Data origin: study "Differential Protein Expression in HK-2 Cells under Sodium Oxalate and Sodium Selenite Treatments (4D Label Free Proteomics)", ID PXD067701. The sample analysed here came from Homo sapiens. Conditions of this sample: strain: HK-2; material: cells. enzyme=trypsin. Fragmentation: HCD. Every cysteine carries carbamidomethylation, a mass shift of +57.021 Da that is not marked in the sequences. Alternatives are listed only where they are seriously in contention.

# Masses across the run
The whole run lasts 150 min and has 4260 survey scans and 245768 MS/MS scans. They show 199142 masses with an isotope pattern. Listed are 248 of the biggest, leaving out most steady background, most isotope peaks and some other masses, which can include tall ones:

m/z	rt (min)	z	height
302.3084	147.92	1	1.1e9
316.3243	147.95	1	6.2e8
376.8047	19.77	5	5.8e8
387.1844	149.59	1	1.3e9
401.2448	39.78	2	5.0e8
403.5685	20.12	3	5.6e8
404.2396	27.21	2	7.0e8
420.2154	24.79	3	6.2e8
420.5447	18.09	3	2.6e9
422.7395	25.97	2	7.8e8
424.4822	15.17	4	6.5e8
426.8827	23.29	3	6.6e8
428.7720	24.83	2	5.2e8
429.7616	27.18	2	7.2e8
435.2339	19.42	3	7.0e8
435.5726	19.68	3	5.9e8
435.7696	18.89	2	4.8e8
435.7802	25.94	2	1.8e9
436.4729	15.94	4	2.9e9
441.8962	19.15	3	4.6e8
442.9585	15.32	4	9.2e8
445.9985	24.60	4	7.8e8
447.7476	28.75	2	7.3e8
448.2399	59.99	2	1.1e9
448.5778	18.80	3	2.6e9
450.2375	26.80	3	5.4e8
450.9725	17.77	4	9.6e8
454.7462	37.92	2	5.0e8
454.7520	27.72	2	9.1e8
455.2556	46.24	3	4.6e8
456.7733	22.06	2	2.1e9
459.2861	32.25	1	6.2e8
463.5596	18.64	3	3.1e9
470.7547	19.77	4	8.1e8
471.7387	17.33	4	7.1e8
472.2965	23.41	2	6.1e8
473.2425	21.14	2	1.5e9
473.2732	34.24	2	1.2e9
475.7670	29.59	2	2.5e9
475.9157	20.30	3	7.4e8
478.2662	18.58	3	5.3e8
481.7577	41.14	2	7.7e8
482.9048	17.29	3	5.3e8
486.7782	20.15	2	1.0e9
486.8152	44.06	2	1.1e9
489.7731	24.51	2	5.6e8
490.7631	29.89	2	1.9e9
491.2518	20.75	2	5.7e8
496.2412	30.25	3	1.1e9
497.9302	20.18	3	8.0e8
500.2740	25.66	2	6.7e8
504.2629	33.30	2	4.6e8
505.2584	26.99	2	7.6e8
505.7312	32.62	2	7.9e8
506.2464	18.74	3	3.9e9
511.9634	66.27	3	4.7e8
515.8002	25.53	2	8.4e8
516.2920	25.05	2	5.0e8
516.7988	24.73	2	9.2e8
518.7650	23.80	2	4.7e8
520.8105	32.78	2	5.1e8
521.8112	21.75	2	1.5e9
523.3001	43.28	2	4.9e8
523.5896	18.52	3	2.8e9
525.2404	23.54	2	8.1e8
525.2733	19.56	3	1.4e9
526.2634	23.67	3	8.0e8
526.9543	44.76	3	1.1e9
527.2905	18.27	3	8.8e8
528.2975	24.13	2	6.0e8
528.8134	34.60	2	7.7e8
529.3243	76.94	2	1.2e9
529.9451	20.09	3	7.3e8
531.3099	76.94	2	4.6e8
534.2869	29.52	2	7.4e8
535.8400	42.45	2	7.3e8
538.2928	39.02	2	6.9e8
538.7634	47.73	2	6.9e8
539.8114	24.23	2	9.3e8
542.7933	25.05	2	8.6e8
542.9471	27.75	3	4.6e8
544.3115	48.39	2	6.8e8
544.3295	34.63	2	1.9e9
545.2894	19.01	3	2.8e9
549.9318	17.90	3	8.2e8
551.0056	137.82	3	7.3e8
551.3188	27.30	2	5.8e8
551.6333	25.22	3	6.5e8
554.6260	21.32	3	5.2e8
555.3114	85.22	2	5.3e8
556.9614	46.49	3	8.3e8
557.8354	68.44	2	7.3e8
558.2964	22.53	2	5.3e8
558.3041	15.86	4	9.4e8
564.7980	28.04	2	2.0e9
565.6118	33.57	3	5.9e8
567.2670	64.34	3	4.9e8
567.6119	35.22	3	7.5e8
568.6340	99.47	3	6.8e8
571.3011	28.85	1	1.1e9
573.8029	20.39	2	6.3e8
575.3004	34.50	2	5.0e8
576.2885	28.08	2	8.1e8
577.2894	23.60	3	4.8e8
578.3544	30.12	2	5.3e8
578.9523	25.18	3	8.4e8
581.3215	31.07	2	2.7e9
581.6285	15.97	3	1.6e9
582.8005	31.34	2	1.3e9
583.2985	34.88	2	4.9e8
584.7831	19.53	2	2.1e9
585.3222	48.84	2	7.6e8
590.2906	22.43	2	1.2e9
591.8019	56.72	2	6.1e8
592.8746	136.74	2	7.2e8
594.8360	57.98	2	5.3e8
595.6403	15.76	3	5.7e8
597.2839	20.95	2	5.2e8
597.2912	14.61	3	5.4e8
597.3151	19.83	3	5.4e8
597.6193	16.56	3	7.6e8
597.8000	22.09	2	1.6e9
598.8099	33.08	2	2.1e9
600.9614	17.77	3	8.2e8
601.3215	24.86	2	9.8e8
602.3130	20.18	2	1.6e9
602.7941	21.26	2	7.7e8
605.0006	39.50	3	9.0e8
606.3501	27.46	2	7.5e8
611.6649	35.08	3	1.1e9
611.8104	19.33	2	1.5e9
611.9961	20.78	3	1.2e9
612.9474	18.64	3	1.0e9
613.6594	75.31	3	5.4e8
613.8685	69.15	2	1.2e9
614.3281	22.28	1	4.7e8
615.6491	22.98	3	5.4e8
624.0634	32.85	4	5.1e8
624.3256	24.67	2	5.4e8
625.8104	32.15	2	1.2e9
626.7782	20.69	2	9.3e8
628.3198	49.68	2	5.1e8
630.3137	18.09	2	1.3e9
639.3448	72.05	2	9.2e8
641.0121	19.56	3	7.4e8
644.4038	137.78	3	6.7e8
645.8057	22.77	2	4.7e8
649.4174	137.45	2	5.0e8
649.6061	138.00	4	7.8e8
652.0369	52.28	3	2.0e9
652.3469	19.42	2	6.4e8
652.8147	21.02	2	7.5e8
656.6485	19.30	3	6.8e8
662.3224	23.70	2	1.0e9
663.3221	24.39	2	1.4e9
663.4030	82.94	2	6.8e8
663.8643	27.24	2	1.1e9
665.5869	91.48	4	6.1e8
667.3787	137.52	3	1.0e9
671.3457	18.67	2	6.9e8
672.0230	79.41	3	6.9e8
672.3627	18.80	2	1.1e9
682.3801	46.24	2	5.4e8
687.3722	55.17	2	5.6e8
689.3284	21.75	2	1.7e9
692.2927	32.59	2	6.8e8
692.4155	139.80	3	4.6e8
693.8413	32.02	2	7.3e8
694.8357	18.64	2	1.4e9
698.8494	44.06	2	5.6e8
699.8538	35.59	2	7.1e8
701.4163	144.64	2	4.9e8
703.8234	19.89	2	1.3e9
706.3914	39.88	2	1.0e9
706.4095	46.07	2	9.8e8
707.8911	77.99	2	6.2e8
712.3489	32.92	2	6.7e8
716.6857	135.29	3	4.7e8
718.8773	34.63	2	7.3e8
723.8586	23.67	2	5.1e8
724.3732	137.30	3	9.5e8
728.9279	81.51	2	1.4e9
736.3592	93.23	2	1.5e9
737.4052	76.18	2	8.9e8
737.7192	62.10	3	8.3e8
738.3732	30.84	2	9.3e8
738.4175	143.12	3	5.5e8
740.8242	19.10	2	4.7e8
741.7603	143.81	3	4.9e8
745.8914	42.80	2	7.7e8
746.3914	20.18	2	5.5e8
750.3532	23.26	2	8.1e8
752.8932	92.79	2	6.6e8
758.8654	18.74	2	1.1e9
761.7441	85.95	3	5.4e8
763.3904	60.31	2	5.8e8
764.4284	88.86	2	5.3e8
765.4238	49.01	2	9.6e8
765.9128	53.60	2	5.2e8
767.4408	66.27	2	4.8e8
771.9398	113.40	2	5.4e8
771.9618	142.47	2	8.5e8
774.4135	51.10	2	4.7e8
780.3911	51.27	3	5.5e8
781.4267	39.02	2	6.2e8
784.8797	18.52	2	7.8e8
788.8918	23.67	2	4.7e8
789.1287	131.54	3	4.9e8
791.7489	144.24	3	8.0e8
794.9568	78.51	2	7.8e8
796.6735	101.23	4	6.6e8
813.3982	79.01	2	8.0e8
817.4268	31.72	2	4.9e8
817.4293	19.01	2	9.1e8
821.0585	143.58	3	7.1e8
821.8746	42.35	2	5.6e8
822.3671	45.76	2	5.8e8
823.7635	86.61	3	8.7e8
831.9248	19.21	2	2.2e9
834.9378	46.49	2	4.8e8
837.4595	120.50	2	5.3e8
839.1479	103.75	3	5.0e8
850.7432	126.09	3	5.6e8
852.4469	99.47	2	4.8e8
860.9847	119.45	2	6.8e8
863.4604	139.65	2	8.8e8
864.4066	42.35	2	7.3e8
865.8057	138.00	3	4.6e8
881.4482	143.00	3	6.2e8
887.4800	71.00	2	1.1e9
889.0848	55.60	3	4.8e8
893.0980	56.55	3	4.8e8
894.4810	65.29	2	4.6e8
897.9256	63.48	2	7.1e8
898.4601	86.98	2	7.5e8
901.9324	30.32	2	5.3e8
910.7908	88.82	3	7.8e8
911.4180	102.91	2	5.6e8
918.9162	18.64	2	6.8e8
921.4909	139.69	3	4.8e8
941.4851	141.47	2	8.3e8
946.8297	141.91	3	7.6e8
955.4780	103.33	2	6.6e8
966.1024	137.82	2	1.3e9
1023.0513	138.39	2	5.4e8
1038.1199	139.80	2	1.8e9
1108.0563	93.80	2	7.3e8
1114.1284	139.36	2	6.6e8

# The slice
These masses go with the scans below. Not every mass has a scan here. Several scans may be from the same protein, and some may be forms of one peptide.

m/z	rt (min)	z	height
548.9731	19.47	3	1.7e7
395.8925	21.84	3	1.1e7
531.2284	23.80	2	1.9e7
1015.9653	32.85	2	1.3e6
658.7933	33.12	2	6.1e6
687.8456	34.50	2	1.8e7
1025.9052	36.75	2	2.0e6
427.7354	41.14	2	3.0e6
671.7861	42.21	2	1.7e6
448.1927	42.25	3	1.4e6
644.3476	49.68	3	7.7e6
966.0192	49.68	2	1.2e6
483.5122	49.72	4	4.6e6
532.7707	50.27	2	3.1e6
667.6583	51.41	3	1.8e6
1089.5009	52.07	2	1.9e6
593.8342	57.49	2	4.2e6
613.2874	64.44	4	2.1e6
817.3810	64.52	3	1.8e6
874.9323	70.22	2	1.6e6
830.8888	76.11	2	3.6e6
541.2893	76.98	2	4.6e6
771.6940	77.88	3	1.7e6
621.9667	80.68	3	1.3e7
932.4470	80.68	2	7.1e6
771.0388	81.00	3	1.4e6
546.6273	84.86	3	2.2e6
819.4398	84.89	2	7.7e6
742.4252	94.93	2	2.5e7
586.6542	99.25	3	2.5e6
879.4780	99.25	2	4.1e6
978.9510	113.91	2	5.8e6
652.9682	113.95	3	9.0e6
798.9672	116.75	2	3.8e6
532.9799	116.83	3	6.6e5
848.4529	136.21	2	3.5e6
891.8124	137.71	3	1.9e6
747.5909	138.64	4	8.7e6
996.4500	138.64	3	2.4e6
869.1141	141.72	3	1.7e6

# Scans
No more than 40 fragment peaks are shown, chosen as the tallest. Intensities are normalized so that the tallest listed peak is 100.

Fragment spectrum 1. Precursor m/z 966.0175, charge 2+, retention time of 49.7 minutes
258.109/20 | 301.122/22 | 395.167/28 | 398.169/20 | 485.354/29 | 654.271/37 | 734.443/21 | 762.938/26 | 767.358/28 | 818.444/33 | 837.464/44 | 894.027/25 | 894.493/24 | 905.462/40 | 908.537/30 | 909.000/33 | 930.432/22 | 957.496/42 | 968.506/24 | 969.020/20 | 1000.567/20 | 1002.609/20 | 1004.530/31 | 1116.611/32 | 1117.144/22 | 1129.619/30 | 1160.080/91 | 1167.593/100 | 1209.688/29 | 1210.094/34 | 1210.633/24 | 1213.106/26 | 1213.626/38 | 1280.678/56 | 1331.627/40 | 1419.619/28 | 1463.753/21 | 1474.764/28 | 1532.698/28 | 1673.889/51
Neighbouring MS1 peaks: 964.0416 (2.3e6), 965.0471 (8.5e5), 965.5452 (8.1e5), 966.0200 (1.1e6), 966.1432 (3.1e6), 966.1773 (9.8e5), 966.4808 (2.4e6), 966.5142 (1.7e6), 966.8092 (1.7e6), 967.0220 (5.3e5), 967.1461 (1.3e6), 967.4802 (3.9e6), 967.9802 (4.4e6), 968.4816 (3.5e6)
Possible peptides: {"DYQGPLKEHEVTIFVR": "probable"}
Labelled peaks:
y6 734.44
y13++ 762.94
y14-NH3++ 818.44
p-NH3++ 957.50
y8 1000.57
y9 1129.62

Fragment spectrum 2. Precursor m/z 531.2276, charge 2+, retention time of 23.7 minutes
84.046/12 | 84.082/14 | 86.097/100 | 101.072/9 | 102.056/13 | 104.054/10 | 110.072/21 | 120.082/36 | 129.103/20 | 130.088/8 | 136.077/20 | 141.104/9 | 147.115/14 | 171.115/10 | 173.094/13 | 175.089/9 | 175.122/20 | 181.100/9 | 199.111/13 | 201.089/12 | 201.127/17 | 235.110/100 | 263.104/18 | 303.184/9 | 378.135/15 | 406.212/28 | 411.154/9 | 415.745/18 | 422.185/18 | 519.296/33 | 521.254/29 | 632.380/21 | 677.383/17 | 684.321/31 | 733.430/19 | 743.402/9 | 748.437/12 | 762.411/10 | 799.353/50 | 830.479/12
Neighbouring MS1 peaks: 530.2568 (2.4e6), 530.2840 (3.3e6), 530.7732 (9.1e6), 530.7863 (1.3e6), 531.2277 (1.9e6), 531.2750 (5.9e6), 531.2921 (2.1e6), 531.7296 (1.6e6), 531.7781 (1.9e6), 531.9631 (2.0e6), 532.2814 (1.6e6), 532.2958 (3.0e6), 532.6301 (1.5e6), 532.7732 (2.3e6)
Possible peptides: {"DFDYVCSR": "confident"}
Labelled peaks:
immonium F 120.08
immonium Y 136.08
y1 175.12
a2 235.11
b2 263.10
b3 378.14
y3 422.19
y4 521.25
y5 684.32
y6 799.35

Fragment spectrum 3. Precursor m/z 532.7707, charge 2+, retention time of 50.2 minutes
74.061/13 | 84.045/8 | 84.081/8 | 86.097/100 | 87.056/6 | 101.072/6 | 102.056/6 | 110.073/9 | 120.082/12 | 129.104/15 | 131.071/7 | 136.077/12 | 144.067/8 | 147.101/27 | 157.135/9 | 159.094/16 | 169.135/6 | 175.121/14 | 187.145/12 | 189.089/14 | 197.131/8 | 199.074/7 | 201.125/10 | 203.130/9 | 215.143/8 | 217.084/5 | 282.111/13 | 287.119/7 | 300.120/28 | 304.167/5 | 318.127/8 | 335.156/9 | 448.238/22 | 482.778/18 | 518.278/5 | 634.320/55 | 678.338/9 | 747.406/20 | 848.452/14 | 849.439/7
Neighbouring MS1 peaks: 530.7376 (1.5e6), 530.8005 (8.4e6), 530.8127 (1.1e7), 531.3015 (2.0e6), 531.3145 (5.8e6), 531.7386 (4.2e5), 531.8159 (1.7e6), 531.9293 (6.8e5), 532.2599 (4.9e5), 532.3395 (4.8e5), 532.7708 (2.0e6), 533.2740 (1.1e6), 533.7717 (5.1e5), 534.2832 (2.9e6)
Possible peptides: {"DTTLWLCR": "confident"}
Labelled peaks:
immonium T 74.06
immonium L/I 86.10
immonium W 159.09
y1 175.12
internal-TL-CO 187.15
a2 189.09
internal-TL-H2O 197.13
b2-H2O 199.07
internal-TL 215.14
b2 217.08
b3-H2O 300.12
y2 335.16
y3 448.24
y4 634.32
y5 747.41
y6 848.45

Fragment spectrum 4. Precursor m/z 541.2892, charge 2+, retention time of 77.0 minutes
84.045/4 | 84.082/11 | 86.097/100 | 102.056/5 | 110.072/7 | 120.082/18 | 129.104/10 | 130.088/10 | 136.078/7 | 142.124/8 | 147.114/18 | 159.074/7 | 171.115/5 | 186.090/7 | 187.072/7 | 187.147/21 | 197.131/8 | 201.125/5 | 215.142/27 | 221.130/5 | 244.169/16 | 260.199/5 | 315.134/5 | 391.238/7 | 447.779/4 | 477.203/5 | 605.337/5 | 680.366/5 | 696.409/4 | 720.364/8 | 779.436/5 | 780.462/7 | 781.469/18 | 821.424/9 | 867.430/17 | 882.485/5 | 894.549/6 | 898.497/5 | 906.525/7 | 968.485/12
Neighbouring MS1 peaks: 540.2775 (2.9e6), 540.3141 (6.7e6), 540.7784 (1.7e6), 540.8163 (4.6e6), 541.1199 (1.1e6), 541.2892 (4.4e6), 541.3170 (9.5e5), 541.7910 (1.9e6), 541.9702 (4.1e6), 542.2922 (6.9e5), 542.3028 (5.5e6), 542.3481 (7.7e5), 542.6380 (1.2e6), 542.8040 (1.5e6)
Possible peptides: {"ITFDVDFPK": "confident"}
Labelled peaks:
immonium K-NH3 84.08
immonium L/I 86.10
immonium F 120.08
y1-H2O 129.10
y1-NH3 130.09
y1 147.11
a2 187.15
b2-H2O 197.13
b2 215.14
y2 244.17
y3 391.24
internal-FDVD 477.20
y5 605.34
y6 720.36
y7 867.43
y8 968.49

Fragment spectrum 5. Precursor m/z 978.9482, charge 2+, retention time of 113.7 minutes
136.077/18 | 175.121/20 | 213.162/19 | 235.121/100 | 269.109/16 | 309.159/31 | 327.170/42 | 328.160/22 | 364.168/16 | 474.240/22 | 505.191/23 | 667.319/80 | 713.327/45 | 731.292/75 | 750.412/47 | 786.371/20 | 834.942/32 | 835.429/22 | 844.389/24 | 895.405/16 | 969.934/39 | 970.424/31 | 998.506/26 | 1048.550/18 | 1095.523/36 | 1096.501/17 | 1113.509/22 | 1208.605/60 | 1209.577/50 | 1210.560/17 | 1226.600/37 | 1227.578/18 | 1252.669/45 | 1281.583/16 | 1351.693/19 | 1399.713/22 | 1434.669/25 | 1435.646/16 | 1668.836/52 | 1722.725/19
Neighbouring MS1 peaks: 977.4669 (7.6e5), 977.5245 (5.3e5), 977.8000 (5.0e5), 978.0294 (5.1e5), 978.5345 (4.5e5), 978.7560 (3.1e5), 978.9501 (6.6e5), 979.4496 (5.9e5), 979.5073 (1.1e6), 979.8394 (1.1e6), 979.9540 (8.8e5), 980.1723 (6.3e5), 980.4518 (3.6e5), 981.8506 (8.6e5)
Possible peptides: {"HPWDDISYVLPEHMSM": "probable"}
Labelled peaks:
immonium Y 136.08
b2 235.12
internal-PEH 364.17
y4 505.19
y6 731.29
b13-H2O++ 786.37
y7 844.39
b15-H2O++ 895.41
p-H2O++ 969.93
p-NH3++ 970.42
b9 1113.51
b10 1226.60
b12-H2O 1434.67

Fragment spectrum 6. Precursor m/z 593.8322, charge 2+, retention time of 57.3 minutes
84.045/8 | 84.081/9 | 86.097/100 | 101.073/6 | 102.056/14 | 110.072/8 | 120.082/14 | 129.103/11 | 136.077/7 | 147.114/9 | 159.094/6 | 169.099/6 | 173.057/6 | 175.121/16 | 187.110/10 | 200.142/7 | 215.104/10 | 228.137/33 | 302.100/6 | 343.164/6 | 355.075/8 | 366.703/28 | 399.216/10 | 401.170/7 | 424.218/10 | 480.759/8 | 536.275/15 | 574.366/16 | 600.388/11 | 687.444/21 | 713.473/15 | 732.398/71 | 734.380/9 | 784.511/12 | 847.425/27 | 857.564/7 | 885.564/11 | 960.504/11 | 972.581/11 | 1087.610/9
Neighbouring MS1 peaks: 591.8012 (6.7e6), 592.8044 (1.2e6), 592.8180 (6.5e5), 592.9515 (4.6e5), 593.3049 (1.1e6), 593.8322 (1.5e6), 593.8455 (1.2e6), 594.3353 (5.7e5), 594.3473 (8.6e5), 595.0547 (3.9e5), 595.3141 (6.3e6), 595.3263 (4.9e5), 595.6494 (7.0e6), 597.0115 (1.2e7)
Possible peptides: {"DGETALQLAIR": "confident"}
Labelled peaks:
immonium E-H2O 84.05
immonium L/I 86.10
immonium Q 101.07
immonium E 102.06
b2 173.06
y1 175.12
b3 302.10
y5 600.39
y6 713.47
y7 784.51
y8 885.56

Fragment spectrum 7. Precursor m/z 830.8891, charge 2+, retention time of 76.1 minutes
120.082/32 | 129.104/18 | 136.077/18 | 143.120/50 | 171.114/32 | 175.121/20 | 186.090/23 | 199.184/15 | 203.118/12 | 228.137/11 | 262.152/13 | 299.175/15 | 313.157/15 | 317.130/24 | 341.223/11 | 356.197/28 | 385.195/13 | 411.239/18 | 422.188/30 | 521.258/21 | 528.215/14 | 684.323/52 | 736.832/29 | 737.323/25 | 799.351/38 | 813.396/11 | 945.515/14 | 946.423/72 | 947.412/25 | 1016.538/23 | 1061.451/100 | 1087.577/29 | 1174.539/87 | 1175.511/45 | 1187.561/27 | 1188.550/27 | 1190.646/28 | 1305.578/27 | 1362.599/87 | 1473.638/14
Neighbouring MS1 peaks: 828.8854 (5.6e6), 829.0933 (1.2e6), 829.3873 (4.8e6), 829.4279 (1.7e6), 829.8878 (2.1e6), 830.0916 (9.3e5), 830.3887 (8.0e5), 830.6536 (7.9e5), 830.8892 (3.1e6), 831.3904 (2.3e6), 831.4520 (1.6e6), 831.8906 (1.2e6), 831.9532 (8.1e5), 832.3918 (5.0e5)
Compared with scan 2, the neutral mass is about 599.32 Da heavier. Shared peaks include scan 2's y1, y3, y4, y5 and y6.
Possible peptides: {"AVQGMLDFDYVCSR": "confident"}
Labelled peaks:
immonium F 120.08
immonium Y 136.08
a2 143.12
b2 171.11
y1 175.12
internal-QG 186.09
internal-VQ 228.14
y2 262.15
b3 299.18
internal-QGM 317.13
b4 356.20
y3 422.19
y4 521.26
y5 684.32
y12-H2O++ 736.83
y12-NH3++ 737.32
y6 799.35
y7 946.42
y8 1061.45
y9 1174.54
y10 1305.58
y11 1362.60
y12-NH3 1473.64

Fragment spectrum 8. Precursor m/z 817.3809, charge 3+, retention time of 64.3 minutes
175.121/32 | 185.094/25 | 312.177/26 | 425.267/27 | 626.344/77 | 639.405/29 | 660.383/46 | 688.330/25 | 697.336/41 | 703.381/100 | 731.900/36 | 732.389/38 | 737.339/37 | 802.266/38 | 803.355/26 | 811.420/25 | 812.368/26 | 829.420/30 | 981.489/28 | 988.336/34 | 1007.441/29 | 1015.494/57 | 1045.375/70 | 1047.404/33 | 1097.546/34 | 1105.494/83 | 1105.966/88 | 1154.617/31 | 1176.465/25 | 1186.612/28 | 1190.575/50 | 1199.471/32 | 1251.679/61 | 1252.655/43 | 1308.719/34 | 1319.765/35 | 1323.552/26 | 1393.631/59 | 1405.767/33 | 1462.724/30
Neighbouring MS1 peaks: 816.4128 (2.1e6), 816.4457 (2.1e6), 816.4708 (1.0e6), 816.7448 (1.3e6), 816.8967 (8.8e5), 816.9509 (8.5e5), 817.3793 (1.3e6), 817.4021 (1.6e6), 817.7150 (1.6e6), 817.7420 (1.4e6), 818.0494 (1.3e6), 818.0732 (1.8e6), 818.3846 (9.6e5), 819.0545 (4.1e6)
Possible peptides: {"HGCDATCWGPGPGGCLQTLLHR": "probable"}
Labelled peaks:
y1 175.12
y2 312.18
y3 425.27
y11++ 626.34
y5 639.41
y13++ 703.38
y14++ 731.90
b7 802.27
b8 988.34
b9 1045.38
y10 1154.62
y11 1251.68
y12 1308.72
y13 1405.77

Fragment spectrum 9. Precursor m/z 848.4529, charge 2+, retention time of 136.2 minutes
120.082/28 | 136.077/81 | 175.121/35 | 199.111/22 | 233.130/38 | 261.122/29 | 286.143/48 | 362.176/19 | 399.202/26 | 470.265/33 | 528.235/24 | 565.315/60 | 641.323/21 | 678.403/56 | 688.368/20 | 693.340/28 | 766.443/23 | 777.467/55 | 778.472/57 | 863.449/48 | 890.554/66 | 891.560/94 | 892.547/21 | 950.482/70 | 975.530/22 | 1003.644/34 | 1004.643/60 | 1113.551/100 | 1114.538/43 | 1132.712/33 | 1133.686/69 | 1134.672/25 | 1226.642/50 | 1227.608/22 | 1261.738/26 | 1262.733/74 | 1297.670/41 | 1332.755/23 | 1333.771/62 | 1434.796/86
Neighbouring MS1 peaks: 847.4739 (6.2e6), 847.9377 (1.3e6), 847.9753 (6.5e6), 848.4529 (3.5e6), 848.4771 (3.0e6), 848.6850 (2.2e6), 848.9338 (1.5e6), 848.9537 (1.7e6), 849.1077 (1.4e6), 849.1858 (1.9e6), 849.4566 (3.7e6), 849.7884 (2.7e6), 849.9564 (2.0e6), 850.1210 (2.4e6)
Possible peptides: {"DGILALYSGLSASLCR": "confident"}
Labelled peaks:
immonium Y 136.08
y1 175.12
b3 286.14
b5 470.27
y6 693.34
y8 863.45
y9 950.48
y10 1113.55
y11 1226.64
y12 1297.67

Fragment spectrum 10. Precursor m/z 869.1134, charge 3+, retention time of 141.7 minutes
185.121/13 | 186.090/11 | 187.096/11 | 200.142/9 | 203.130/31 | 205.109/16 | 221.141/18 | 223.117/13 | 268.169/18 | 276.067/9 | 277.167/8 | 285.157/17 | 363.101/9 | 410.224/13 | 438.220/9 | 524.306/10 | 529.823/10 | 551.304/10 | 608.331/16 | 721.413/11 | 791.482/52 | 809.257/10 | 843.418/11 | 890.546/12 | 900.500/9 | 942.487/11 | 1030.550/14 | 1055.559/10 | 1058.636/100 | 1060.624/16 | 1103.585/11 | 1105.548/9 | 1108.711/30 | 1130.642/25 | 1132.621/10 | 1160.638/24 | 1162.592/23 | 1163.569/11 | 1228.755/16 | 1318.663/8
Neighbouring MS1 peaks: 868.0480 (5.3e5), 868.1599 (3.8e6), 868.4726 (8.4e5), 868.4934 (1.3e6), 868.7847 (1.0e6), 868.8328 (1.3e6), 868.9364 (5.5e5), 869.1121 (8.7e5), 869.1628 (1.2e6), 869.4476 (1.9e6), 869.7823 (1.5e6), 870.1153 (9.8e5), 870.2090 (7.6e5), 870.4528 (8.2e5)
Possible peptides: {"CDSMTMTPGPWLGLPAVPAVTLYK": "possible"}
Labelled peaks:
internal-GLP 268.17
b2 276.07
b3 363.10
internal-PGPW 438.22
y10++ 529.82
internal-PGPWL 551.30
internal-PGPWLG 608.33
y7 791.48
y8 890.55
y10 1058.64
y12 1228.76

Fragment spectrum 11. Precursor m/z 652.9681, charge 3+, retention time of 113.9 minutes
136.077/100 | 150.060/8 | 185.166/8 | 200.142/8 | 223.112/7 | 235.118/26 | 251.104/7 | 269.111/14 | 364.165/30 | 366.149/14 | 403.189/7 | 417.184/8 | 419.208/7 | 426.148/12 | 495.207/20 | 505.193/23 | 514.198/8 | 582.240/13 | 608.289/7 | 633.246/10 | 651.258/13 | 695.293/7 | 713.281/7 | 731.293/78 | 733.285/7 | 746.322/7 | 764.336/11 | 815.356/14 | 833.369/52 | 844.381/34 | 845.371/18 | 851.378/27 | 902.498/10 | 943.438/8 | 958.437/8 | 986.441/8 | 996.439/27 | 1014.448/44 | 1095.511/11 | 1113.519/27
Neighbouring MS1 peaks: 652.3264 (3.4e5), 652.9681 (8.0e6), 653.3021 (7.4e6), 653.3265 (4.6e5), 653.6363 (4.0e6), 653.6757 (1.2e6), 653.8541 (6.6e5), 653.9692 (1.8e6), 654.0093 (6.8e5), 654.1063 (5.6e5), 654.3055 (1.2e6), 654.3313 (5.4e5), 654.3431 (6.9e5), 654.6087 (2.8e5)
The same neutral mass as scan 5, at another charge and at about the same time. The peaks in common include scan 5's b2, b9, y4, y6 and y7.
Possible peptides: {"HPWDDISYVLPEHMSM": "confident"}
Labelled peaks:
immonium Y 136.08
y1 150.06
internal-SY-CO 223.11
b2 235.12
internal-SY 251.10
internal-HM 269.11
internal-PEH 364.17
y6++ 366.15
b3-H2O 403.19
b7-H2O++ 417.18
internal-PEHM 495.21
y4 505.19
internal-PWDD 514.20
internal-PEHMS 582.24
b5-H2O 633.25
b5 651.26
y6-H2O 713.28
y6 731.29
b6-H2O 746.32
b6 764.34
b7-H2O 833.37
y7 844.38
b7 851.38
y8 943.44
a8 986.44
b8-H2O 996.44
b8 1014.45
b9-H2O 1095.51
b9 1113.52

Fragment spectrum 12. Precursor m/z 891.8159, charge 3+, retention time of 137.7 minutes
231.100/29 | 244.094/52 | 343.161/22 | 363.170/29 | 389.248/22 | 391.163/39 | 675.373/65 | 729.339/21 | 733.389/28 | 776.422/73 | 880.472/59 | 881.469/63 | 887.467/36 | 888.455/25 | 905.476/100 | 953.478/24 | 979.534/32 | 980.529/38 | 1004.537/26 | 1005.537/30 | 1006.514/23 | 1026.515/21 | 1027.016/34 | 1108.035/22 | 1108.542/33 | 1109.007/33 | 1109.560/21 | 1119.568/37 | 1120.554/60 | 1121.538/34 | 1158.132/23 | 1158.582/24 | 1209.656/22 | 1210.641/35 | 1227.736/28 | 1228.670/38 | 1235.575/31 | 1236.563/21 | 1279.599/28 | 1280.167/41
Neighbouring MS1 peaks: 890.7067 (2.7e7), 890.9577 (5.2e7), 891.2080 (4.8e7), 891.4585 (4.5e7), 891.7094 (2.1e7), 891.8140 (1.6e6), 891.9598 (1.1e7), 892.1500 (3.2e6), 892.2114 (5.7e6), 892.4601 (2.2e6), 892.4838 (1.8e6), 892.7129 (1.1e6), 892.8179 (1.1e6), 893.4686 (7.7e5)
Possible peptides: {"N(+0.98)GAFVNAATLGAQETPLHLVALYSSK": "unlikely"}
Labelled peaks:
b3 244.09
b4 391.16
b18-H2O++ 888.46
y17-NH3++ 905.48

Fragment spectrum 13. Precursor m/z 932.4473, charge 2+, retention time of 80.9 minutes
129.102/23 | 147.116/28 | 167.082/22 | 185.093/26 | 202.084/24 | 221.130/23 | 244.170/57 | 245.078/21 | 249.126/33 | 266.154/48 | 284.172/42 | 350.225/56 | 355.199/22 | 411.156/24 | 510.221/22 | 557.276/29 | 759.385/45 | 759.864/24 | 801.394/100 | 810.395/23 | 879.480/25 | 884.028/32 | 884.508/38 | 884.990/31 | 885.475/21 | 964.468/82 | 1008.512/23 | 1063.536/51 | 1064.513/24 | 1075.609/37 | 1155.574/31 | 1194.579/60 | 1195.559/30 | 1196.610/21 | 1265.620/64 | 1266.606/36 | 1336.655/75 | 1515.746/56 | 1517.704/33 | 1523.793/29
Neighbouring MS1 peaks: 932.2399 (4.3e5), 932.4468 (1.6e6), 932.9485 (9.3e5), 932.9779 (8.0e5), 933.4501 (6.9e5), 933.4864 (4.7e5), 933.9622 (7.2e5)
Possible peptides: {"DEPSVAAMVYPFTGDHK": "confident"}
Labelled peaks:
y1-H2O 129.10
y1 147.12
internal-PS 185.09
internal-FT-CO 221.13
b2 245.08
internal-FT 249.13
y2 284.17
b4-H2O 411.16
b5-H2O 510.22
y5 557.28
y7 801.39
y8 964.47
y9 1063.54
y10 1194.58
y11 1265.62
y12 1336.66

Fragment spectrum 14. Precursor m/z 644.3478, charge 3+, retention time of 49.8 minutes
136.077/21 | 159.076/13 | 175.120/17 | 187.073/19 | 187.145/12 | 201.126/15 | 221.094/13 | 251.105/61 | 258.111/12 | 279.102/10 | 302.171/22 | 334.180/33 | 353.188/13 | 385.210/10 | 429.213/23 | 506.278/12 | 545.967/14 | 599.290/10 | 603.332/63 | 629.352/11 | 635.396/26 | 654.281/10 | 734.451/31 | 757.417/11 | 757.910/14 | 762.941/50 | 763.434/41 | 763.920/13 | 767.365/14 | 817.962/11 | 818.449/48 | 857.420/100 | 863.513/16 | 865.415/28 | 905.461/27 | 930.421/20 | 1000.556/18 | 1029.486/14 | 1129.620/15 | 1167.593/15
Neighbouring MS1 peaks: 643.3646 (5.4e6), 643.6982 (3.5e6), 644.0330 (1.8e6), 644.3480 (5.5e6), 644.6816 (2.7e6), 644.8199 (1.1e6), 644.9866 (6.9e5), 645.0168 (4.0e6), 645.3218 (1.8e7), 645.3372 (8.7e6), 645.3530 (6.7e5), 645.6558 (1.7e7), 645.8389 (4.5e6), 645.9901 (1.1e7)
The same neutral mass as scan 1, in a different charge state and at about the same time. Shared peaks include scan 1's y6, y8, y9 and y13++.
Possible peptides: {"DYQGPLKEHEVTIFVR": "confident"}
Labelled peaks:
immonium Y 136.08
y1 175.12
a2 251.11
b2 279.10
b10++ 599.29
y10++ 629.35
y5 635.40
y6 734.45
y13++ 762.94
y14-H2O++ 817.96
y14-NH3++ 818.45
y7 863.51
y8 1000.56
y9 1129.62

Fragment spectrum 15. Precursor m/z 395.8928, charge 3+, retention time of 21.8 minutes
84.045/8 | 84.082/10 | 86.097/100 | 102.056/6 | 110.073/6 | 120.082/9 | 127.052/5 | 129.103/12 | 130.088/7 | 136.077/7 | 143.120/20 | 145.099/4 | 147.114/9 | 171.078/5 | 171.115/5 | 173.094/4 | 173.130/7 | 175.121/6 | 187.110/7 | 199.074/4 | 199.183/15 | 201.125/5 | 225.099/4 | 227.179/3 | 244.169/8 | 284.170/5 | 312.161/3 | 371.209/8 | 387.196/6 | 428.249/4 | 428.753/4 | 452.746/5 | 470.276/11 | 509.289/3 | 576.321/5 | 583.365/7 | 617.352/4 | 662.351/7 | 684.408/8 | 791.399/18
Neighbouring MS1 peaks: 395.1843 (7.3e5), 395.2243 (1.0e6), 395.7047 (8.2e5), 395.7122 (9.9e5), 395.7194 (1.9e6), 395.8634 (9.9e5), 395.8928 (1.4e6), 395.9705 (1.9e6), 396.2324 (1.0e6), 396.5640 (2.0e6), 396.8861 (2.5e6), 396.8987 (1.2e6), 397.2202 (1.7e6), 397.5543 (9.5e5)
Possible peptides: {"ESIATTLVSHK": "confident"}
Labelled peaks:
immonium E-H2O 84.05
immonium K-NH3 84.08
immonium L/I 86.10
a1 102.06
immonium H 110.07
y1-H2O 129.10
y1-NH3 130.09
internal-AT-CO 145.10
y1 147.11
internal-AT 173.09
internal-SI-CO 173.13
internal-VS 187.11
b2-H2O 199.07
internal-SI 201.13
internal-SH 225.10
y2 284.17
b3-H2O 312.16
y3 371.21
y8++ 428.75
y4 470.28
y5 583.37
y6 684.41

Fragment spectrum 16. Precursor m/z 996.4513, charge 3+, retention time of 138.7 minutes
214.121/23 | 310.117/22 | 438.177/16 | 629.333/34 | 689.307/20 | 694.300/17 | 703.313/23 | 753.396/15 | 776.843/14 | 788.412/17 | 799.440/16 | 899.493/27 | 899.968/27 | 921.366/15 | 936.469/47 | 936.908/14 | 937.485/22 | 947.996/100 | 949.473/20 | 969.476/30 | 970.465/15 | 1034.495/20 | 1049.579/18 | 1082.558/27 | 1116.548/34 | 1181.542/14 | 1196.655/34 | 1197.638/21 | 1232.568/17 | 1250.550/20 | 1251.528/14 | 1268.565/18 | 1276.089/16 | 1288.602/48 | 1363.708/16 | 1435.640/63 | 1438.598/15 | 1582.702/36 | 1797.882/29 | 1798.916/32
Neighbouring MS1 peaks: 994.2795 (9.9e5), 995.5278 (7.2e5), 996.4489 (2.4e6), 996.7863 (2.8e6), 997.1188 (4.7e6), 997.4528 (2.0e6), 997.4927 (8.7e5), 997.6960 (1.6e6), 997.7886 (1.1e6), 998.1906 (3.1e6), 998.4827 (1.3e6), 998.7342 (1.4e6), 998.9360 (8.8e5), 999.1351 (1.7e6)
Possible peptides: {"DGHQSSHGDIFSHFFGDFGFMFGGTPR": "probable"}
Labelled peaks:
b3 310.12
b4 438.18
b13-H2O++ 694.30
b13++ 703.31
b14++ 776.84
b9 921.37
y9 969.48
y10 1116.55
b12-H2O 1250.55
b12-NH3 1251.53
b12 1268.57
y12 1288.60
y13 1435.64
y14 1582.70

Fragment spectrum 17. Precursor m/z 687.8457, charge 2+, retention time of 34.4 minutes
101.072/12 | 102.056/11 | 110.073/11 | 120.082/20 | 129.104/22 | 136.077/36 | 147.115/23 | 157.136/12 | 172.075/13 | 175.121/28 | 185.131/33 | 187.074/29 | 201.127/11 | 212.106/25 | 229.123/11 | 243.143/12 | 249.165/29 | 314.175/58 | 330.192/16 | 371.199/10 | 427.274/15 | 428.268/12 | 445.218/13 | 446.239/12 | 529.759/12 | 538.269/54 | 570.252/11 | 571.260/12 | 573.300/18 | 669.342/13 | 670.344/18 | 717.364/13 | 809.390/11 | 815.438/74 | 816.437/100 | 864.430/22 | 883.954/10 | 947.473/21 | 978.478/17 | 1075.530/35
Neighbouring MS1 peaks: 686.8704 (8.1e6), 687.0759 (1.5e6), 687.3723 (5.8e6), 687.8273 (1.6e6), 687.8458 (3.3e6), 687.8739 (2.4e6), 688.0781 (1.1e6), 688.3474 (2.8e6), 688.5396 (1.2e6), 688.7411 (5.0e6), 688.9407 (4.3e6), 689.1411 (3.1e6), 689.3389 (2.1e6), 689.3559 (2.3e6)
Possible peptides: {"EGLPNFDNNNIK": "confident"}
Labelled peaks:
a1 102.06
immonium F 120.08
y1-H2O 129.10
y1 147.12
b2 187.07
y9-NH3++ 529.76
y9++ 538.27
y6 717.36
y7 864.43
y8 978.48
y9 1075.53

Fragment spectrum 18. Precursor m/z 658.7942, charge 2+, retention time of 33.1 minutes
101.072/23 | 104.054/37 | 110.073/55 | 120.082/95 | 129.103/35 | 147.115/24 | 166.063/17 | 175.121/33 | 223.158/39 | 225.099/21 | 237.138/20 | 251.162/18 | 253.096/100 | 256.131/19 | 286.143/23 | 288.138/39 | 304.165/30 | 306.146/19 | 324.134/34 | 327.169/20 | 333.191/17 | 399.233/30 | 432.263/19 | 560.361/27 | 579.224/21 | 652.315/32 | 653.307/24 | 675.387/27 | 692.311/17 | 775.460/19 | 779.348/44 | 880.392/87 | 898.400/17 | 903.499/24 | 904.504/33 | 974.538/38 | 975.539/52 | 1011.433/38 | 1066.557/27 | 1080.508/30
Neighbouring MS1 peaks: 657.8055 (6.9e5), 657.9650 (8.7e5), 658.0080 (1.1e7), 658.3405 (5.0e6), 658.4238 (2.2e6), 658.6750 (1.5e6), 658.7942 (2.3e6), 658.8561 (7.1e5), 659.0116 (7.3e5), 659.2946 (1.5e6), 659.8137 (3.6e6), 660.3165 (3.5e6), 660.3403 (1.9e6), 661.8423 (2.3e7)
Possible peptides: {"ASFMTSICDER": "confident"}
Labelled peaks:
immonium M 104.05
immonium F 120.08
y1 175.12
b3-H2O 288.14
y2 304.17
b3 306.15
y4 579.22
y5 692.31
y6 779.35
y7 880.39
y8 1011.43

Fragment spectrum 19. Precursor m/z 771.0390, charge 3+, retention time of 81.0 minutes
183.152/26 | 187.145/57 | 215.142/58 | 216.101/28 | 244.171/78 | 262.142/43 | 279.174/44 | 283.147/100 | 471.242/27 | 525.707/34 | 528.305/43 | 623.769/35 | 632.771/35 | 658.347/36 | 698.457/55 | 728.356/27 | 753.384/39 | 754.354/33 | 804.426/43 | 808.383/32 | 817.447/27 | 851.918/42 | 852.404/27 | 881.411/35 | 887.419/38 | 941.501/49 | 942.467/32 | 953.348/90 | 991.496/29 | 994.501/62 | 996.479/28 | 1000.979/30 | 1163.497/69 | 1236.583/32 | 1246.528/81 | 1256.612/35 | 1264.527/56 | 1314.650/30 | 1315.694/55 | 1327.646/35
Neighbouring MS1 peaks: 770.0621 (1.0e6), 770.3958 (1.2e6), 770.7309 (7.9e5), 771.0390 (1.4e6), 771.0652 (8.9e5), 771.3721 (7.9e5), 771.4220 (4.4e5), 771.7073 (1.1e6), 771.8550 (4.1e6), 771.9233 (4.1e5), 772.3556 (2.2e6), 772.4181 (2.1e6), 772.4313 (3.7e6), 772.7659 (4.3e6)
Possible peptides: {"YFGGLASCGAACCTHPLDLLK": "probable"}
Labelled peaks:
y3++ 187.15
a2 283.15
y6 698.46
y13++ 728.36
y14++ 808.38
y16++ 887.42
y19++ 1000.98
y10 1256.61
y11 1327.65

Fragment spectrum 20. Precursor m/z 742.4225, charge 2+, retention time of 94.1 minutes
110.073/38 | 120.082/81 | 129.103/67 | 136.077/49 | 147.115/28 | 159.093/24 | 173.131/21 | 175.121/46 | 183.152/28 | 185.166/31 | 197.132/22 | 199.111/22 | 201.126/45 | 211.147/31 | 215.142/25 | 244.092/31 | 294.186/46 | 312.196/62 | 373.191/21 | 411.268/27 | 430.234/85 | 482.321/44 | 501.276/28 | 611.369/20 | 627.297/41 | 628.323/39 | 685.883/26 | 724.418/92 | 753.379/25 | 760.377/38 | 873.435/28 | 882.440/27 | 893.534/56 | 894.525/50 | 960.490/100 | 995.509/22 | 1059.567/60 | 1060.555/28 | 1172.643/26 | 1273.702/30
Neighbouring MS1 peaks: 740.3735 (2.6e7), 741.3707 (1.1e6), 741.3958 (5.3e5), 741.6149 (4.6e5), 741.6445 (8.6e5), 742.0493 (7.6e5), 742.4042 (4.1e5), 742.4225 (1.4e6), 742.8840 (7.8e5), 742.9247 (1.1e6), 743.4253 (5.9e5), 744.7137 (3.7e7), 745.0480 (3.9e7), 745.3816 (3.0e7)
Possible peptides: {"IPTLVSIMQAPADK": "confident"}
Labelled peaks:
y1-H2O 129.10
y1 147.12
a2 183.15
b2 211.15
b3-H2O 294.19
b3 312.20
internal-PTLV 411.27
y4 430.23
y5 501.28
y13++ 685.88
y7 760.38
y9 960.49
y10 1059.57
y11 1172.64
y12 1273.70

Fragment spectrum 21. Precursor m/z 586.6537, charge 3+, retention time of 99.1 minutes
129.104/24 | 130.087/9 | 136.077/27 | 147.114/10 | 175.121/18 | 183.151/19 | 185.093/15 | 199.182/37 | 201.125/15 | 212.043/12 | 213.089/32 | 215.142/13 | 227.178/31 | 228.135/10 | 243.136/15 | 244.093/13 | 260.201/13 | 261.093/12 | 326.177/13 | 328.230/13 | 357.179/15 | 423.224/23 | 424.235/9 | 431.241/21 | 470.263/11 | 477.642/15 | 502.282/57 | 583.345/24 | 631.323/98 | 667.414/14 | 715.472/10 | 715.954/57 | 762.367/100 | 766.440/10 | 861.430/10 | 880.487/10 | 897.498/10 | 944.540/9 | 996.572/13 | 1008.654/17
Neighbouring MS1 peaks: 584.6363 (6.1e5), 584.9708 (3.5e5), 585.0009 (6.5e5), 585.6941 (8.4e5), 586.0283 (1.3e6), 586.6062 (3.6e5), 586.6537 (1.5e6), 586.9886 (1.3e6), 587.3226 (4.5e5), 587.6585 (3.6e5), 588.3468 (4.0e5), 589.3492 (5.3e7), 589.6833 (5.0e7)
Possible peptides: {"LIINELSNVMEANAAR": "confident"}
Labelled peaks:
y1 175.12
a2 199.18
internal-LS 201.13
internal-EL-CO 215.14
b2 227.18
internal-IN 228.14
internal-EL 243.14
internal-NE 244.09
internal-ME 261.09
internal-INE 357.18
y4 431.24
internal-IINE 470.26
y5 502.28
b5 583.35
y6 631.32
y7 762.37
b7-NH3 766.44
y8 861.43
b8-NH3 880.49
b8 897.50
b9 996.57

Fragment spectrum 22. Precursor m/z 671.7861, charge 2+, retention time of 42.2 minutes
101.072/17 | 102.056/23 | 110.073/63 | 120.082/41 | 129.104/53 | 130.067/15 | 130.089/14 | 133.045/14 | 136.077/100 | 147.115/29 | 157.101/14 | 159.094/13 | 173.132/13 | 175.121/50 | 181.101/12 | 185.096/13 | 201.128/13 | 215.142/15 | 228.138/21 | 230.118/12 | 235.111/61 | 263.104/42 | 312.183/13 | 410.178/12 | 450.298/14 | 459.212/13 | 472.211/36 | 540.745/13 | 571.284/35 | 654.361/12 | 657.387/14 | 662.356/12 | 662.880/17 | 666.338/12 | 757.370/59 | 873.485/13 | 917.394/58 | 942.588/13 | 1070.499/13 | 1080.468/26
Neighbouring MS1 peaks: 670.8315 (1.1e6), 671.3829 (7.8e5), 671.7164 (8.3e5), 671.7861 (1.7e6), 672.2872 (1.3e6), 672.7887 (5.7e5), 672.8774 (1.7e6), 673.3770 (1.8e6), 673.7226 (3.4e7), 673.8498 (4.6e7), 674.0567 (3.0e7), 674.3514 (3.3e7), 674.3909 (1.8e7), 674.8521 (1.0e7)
Possible peptides: {"DFYCWVCHR": "confident"}
Labelled peaks:
immonium H 110.07
immonium F 120.08
immonium C(cam) 133.05
immonium Y 136.08
immonium W 159.09
y1 175.12
a2 235.11
b2 263.10
y2 312.18
y3 472.21
y7++ 540.75
y4 571.28
y5 757.37
y6 917.39
y7 1080.47

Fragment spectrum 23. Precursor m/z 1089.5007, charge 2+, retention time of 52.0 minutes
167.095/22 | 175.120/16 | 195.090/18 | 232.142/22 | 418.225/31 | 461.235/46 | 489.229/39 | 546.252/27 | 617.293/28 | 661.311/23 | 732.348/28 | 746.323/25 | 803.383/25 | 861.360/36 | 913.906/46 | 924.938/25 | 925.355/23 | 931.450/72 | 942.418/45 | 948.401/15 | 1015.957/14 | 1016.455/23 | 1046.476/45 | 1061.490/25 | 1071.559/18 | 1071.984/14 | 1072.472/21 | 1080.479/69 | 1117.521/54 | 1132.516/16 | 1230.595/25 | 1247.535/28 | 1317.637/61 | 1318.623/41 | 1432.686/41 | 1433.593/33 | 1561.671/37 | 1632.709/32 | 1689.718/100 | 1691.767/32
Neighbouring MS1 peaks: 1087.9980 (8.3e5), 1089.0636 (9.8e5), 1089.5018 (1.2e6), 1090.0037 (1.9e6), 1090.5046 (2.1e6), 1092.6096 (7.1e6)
Possible peptides: {"FFGHGAEDSLADQAANEWGR": "confident"}
Labelled peaks:
internal-GH-CO 167.10
y1 175.12
internal-GH 195.09
y2 232.14
y3 418.23
a4 461.24
b4 489.23
b5 546.25
b6 617.29
y5 661.31
y6 732.35
b7 746.32
y7 803.38
b8 861.36
y17++ 913.91
y8 931.45
y18++ 942.42
b9 948.40
y19++ 1015.96
y19++ 13C 1016.46
y9 1046.48
b10 1061.49
p-H2O++ 1080.48
y10 1117.52
b11 1132.52
y11 1230.60
b12 1247.54
y12 1317.64
y14 1561.67
y15 1632.71
y16 1689.72

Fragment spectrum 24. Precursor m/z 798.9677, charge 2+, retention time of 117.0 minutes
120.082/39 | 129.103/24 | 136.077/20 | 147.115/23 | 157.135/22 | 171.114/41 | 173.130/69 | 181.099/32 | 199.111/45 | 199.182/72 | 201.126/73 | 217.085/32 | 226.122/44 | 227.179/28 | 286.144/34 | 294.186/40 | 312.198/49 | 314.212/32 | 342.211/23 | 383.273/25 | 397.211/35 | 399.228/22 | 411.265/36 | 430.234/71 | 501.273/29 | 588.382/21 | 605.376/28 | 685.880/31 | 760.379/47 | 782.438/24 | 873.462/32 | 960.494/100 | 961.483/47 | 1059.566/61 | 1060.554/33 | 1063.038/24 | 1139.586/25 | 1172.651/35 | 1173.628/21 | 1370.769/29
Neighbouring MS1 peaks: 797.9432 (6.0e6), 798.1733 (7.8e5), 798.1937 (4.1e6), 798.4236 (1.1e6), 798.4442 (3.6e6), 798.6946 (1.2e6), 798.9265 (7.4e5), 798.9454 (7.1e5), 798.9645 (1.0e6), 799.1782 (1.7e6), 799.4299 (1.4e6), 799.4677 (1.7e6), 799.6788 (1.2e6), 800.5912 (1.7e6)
Relative to scan 20, the neutral mass is about 113.09 Da heavier. Shared peaks include that scan's y1, y4, y5, y7, y9, y10, y11 and y13++.
Possible peptides: {"LIPTLVSIMQAPADK": "confident"}
Labelled peaks:
y1-H2O 129.10
y1 147.12
a2 199.18
b2 227.18
internal-IPT-H2O 294.19
internal-IPT 312.20
internal-TLV 314.21
internal-PTLV 411.27
y4 430.23
y5 501.27
y13++ 685.88
y7 760.38
y8 873.46
y9 960.49
y10 1059.57
y11 1172.65

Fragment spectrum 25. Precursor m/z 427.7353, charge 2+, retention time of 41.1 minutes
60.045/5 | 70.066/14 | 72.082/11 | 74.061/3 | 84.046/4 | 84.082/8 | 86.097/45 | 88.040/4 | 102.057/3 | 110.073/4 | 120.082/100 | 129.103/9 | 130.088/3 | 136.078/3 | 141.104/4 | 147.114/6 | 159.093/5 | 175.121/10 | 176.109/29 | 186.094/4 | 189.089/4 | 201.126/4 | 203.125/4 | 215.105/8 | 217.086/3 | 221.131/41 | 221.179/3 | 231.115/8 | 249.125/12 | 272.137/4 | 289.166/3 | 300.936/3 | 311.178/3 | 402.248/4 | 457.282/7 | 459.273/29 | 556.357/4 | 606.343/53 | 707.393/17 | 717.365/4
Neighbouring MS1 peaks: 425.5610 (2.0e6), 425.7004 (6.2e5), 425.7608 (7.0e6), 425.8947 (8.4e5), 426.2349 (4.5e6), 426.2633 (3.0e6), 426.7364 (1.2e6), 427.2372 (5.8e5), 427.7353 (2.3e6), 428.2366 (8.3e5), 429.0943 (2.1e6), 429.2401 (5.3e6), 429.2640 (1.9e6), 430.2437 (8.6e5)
Possible peptides: {"FTFLGNR": "probable"}
Labelled peaks:
immonium T 74.06
immonium L/I 86.10
immonium F 120.08
y1 175.12
a2 221.13
b2-H2O 231.12
b2 249.13
y2-NH3 272.14
y2 289.17
y4 459.27
y5 606.34
y6 707.39

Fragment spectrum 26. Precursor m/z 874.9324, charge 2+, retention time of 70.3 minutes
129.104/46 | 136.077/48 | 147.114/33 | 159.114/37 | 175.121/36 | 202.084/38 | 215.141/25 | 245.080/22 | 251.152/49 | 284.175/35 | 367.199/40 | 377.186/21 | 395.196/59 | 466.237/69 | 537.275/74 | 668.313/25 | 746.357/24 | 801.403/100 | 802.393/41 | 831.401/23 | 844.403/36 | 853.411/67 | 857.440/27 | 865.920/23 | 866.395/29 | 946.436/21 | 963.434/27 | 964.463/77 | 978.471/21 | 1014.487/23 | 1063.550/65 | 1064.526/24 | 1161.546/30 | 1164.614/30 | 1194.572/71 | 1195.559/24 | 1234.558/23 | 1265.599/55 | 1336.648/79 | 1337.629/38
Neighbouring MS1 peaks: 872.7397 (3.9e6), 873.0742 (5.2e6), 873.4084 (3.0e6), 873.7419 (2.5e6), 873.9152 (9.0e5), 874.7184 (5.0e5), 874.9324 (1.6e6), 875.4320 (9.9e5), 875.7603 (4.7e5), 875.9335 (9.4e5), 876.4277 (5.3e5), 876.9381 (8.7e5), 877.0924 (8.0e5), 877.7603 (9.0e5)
Compared with scan 13, the neutral mass is about 115.03 Da lighter. Shared peaks include scan 13's y1, y2, y7, y8, y10, y11 and y12.
Possible peptides: {"EPSVAAMVYPFTGDHK": "probable"}
Labelled peaks:
y1-H2O 129.10
immonium Y 136.08
y1 147.11
y2 284.18
b4-H2O 395.20
b5-H2O 466.24
b6-H2O 537.28
b7-H2O 668.31
y7 801.40
p-H2O++ 865.92
y8 964.46
y10 1194.57
y11 1265.60
y12 1336.65

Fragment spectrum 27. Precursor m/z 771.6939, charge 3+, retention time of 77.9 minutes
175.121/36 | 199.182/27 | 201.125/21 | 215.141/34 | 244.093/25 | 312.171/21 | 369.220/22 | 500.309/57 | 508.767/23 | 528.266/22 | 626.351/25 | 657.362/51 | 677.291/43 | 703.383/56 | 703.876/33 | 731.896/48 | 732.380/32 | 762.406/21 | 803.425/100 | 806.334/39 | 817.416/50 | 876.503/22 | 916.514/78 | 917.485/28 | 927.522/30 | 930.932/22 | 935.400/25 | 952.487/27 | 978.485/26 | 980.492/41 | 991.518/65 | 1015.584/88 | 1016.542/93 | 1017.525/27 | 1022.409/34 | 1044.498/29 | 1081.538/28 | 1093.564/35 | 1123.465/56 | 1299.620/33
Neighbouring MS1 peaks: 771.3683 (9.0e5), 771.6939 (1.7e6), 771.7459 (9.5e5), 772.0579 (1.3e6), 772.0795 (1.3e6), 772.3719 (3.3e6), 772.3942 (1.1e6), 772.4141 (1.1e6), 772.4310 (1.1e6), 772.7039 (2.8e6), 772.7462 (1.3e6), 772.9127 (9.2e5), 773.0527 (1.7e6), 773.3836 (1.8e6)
Compared with scan 8, the neutral mass is about 137.06 Da lighter. Shared peaks include scan 8's y1, y13++ and y14++.
Possible peptides: {"GCDATCWGPGPGGCLQTLLHR": "possible"}
Labelled peaks:
y1 175.12
y13++ 703.38
y14++ 731.90

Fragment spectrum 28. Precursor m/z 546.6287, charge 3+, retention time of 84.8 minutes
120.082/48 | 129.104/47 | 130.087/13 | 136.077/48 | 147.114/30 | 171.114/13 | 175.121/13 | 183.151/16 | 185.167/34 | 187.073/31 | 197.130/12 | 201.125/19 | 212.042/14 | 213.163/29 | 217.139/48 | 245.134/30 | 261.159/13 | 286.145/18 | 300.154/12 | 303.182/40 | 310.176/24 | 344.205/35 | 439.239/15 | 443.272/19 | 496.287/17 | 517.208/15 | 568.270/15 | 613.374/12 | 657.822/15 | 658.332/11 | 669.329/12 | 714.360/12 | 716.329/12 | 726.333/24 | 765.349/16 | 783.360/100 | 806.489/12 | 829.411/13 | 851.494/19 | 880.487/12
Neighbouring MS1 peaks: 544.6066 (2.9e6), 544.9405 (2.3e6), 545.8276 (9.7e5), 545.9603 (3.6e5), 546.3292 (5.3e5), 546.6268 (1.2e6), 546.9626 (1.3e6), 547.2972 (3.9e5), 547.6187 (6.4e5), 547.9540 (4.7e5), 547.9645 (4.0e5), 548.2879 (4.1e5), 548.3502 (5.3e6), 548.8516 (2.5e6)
Possible peptides: {"MIVVLGEIGGTEEYK": "confident"}
Labelled peaks:
y1-H2O 129.10
y1-NH3 130.09
immonium Y 136.08
y1 147.11
internal-LG 171.11
internal-IV-CO 185.17
internal-GE 187.07
internal-IV 213.16
a2 217.14
b2 245.13
y2 310.18
b3 344.21
b4 443.27
y4 568.27
b6 613.37
y6 726.33
y7-H2O 765.35
y7 783.36

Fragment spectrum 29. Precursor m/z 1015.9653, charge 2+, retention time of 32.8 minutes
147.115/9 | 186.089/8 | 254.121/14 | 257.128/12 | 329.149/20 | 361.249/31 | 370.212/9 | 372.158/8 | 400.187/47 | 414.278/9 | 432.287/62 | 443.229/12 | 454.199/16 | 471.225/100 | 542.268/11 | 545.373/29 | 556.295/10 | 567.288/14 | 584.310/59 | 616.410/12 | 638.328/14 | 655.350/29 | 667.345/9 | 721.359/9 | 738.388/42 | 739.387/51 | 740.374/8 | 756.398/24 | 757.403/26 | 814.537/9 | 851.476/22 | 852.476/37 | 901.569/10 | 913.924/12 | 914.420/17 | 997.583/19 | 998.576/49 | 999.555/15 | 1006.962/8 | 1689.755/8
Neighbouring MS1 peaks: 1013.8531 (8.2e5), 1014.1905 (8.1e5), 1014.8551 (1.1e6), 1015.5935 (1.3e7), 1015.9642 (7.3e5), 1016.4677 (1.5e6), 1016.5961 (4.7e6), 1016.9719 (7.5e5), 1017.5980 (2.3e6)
Possible peptides: {"FGHGAEDSLADQAANEWGR": "possible"}
Labelled peaks:
y17++ 913.92
y8-NH3 914.42
p-H2O++ 1006.96
y16 1689.76

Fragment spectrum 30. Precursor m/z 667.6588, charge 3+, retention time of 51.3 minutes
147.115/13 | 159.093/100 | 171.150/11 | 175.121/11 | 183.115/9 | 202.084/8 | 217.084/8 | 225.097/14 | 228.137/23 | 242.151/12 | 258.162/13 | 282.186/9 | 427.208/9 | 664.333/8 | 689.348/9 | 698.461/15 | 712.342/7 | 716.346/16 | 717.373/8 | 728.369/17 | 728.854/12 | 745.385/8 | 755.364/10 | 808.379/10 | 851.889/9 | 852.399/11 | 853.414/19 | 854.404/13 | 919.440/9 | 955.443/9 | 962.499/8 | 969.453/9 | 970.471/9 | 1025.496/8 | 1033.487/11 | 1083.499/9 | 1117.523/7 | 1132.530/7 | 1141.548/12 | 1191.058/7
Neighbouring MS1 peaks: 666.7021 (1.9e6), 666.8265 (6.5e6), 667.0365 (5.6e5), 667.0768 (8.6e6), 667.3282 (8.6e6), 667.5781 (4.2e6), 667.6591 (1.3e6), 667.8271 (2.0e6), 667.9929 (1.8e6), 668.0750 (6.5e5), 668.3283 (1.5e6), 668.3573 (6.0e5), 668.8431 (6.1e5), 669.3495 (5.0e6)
Compared with scan 19, the neutral mass is about 310.14 Da lighter. Shared peaks include that scan's y6, y13++ and y14++.
Possible peptides: {"GGLASCGAACCTHPLDLLK": "probable"}
Labelled peaks:
y1 147.12
b3 228.14
y11++ 664.33
y6 698.46
y13++ 728.37
y14++ 808.38
y15++ 851.89

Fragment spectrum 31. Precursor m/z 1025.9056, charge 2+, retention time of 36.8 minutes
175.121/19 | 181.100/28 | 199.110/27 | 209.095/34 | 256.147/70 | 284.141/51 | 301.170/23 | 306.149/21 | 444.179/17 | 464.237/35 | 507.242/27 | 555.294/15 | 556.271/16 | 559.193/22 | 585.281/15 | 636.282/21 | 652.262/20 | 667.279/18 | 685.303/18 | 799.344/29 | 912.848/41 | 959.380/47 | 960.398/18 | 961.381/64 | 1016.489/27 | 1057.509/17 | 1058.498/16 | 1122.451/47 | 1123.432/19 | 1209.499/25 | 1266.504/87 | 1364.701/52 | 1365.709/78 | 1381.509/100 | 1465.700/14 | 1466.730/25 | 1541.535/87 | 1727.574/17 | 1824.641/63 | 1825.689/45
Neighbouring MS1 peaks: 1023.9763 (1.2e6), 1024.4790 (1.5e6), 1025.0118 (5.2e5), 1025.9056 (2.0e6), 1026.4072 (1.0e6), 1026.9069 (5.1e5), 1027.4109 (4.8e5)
Possible peptides: {"EPPWCDGSYCYECTAR": "confident"}
Labelled peaks:
y1 175.12
a2 199.11
b2-H2O 209.10
internal-PW-CO 256.15
internal-PW 284.14
b3-H2O 306.15
y4 507.24
y5 636.28
b5-H2O 652.26
y6 799.34
y14++ 912.85
y7 959.38
y15++ 961.38
y8 1122.45
y9 1209.50
y10 1266.50
y11 1381.51
y12 1541.54
Probable co-eluting peptide: EGPHYTPPIPNYQPPEGR/2 at m/z 1025.01, with y5 555.29, b6 685.30, y9 1057.51, y12 1364.70

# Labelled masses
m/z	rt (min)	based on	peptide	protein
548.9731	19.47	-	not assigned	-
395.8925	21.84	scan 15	ESIATTLVSHK	ANKFY1
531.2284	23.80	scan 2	DFDYVCSR	ACLY
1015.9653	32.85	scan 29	FGHGAEDSLADQAANEWGR (uncertain)	SAA1, if the peptide is right
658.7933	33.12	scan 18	ASFMTSICDER	ACLY
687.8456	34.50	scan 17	EGLPNFDNNNIK	DNAJB11
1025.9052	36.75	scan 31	EPPWCDGSYCYECTAR	ANKFY1
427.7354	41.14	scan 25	FTFLGNR	ATP11C
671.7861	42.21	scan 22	DFYCWVCHR	ZMYND8
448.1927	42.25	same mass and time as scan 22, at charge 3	DFYCWVCHR	ZMYND8
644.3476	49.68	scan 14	DYQGPLKEHEVTIFVR	ACLY
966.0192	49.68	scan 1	DYQGPLKEHEVTIFVR	ACLY
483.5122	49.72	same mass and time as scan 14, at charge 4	DYQGPLKEHEVTIFVR	ACLY
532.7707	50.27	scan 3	DTTLWLCR	PDXDC1 (or a close relative)
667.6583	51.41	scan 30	GGLASCGAACCTHPLDLLK	SLC25A10
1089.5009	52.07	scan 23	FFGHGAEDSLADQAANEWGR	SAA1
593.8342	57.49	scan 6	DGETALQLAIR	ANKFY1
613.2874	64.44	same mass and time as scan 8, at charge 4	HGCDATCWGPGPGGCLQTLLHR	ANKFY1
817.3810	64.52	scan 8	HGCDATCWGPGPGGCLQTLLHR	ANKFY1
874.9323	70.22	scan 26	EPSVAAMVYPFTGDHK	ACLY
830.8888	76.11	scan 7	AVQGMLDFDYVCSR	ACLY
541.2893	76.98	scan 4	ITFDVDFPK	DNAJB11
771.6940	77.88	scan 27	GCDATCWGPGPGGCLQTLLHR (uncertain)	ANKFY1, if the peptide is right
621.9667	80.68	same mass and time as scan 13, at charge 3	DEPSVAAMVYPFTGDHK	ACLY
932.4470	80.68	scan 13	DEPSVAAMVYPFTGDHK	ACLY
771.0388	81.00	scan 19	YFGGLASCGAACCTHPLDLLK	SLC25A10
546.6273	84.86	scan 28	MIVVLGEIGGTEEYK	ACLY
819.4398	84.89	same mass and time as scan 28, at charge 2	MIVVLGEIGGTEEYK	ACLY
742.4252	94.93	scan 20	IPTLVSIMQAPADK	IPO9
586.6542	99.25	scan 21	LIINELSNVMEANAAR	IPO9
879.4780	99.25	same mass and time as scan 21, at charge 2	LIINELSNVMEANAAR	IPO9
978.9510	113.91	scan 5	HPWDDISYVLPEHMSM	ACLY
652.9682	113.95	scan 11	HPWDDISYVLPEHMSM	ACLY
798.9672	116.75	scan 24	LIPTLVSIMQAPADK	IPO9
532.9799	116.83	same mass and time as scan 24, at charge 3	LIPTLVSIMQAPADK	IPO9
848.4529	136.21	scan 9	DGILALYSGLSASLCR	SLC25A10
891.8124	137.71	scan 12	N(+0.98)GAFVNAATLGAQETPLHLVALYSSK (only a guess)	ANKFY1, if the peptide is right
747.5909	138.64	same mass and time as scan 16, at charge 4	DGHQSSHGDIFSHFFGDFGFMFGGTPR	DNAJB11
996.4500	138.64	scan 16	DGHQSSHGDIFSHFFGDFGFMFGGTPR	DNAJB11
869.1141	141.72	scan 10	CDSMTMTPGPWLGLPAVPAVTLYK (uncertain)	PDXDC1 (or a close relative), if the peptide is right

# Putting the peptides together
- Scans 1, 2, 5, 7, 11, 13, 14, 18, 26 and 28: 8 peptides of ATP-citrate synthase (ACLY, P53396). These scans cover residues 363-378, 508-538, 712-726, 838-848 and 1086-1101 of its 1101 residues.
- Scans 4, 16 and 17: 3 peptides of DnaJ homolog subfamily B member 11 (DNAJB11, Q9UBS4). These scans cover residues 96-122, 304-315 and 320-328 of its 358 residues.
- Scans 6, 8, 15 and 31: 4 peptides of Rabankyrin-5 (ANKFY1, Q9P2R3). These scans cover residues 269-279, 654-664, 710-731 and 1101-1116 of its 1169 residues. Scans 12 and 27 may belong here too.
- Scans 9, 19 and 30: 3 peptides of Mitochondrial dicarboxylate carrier (SLC25A10, Q9UBX3). These scans cover residues 11-31 and 55-70 of its 287 residues.
- Scans 20, 21 and 24: 3 peptides of Importin-9 (IPO9, Q96P70). These scans cover residues 647-661 and 920-935 of its 1041 residues.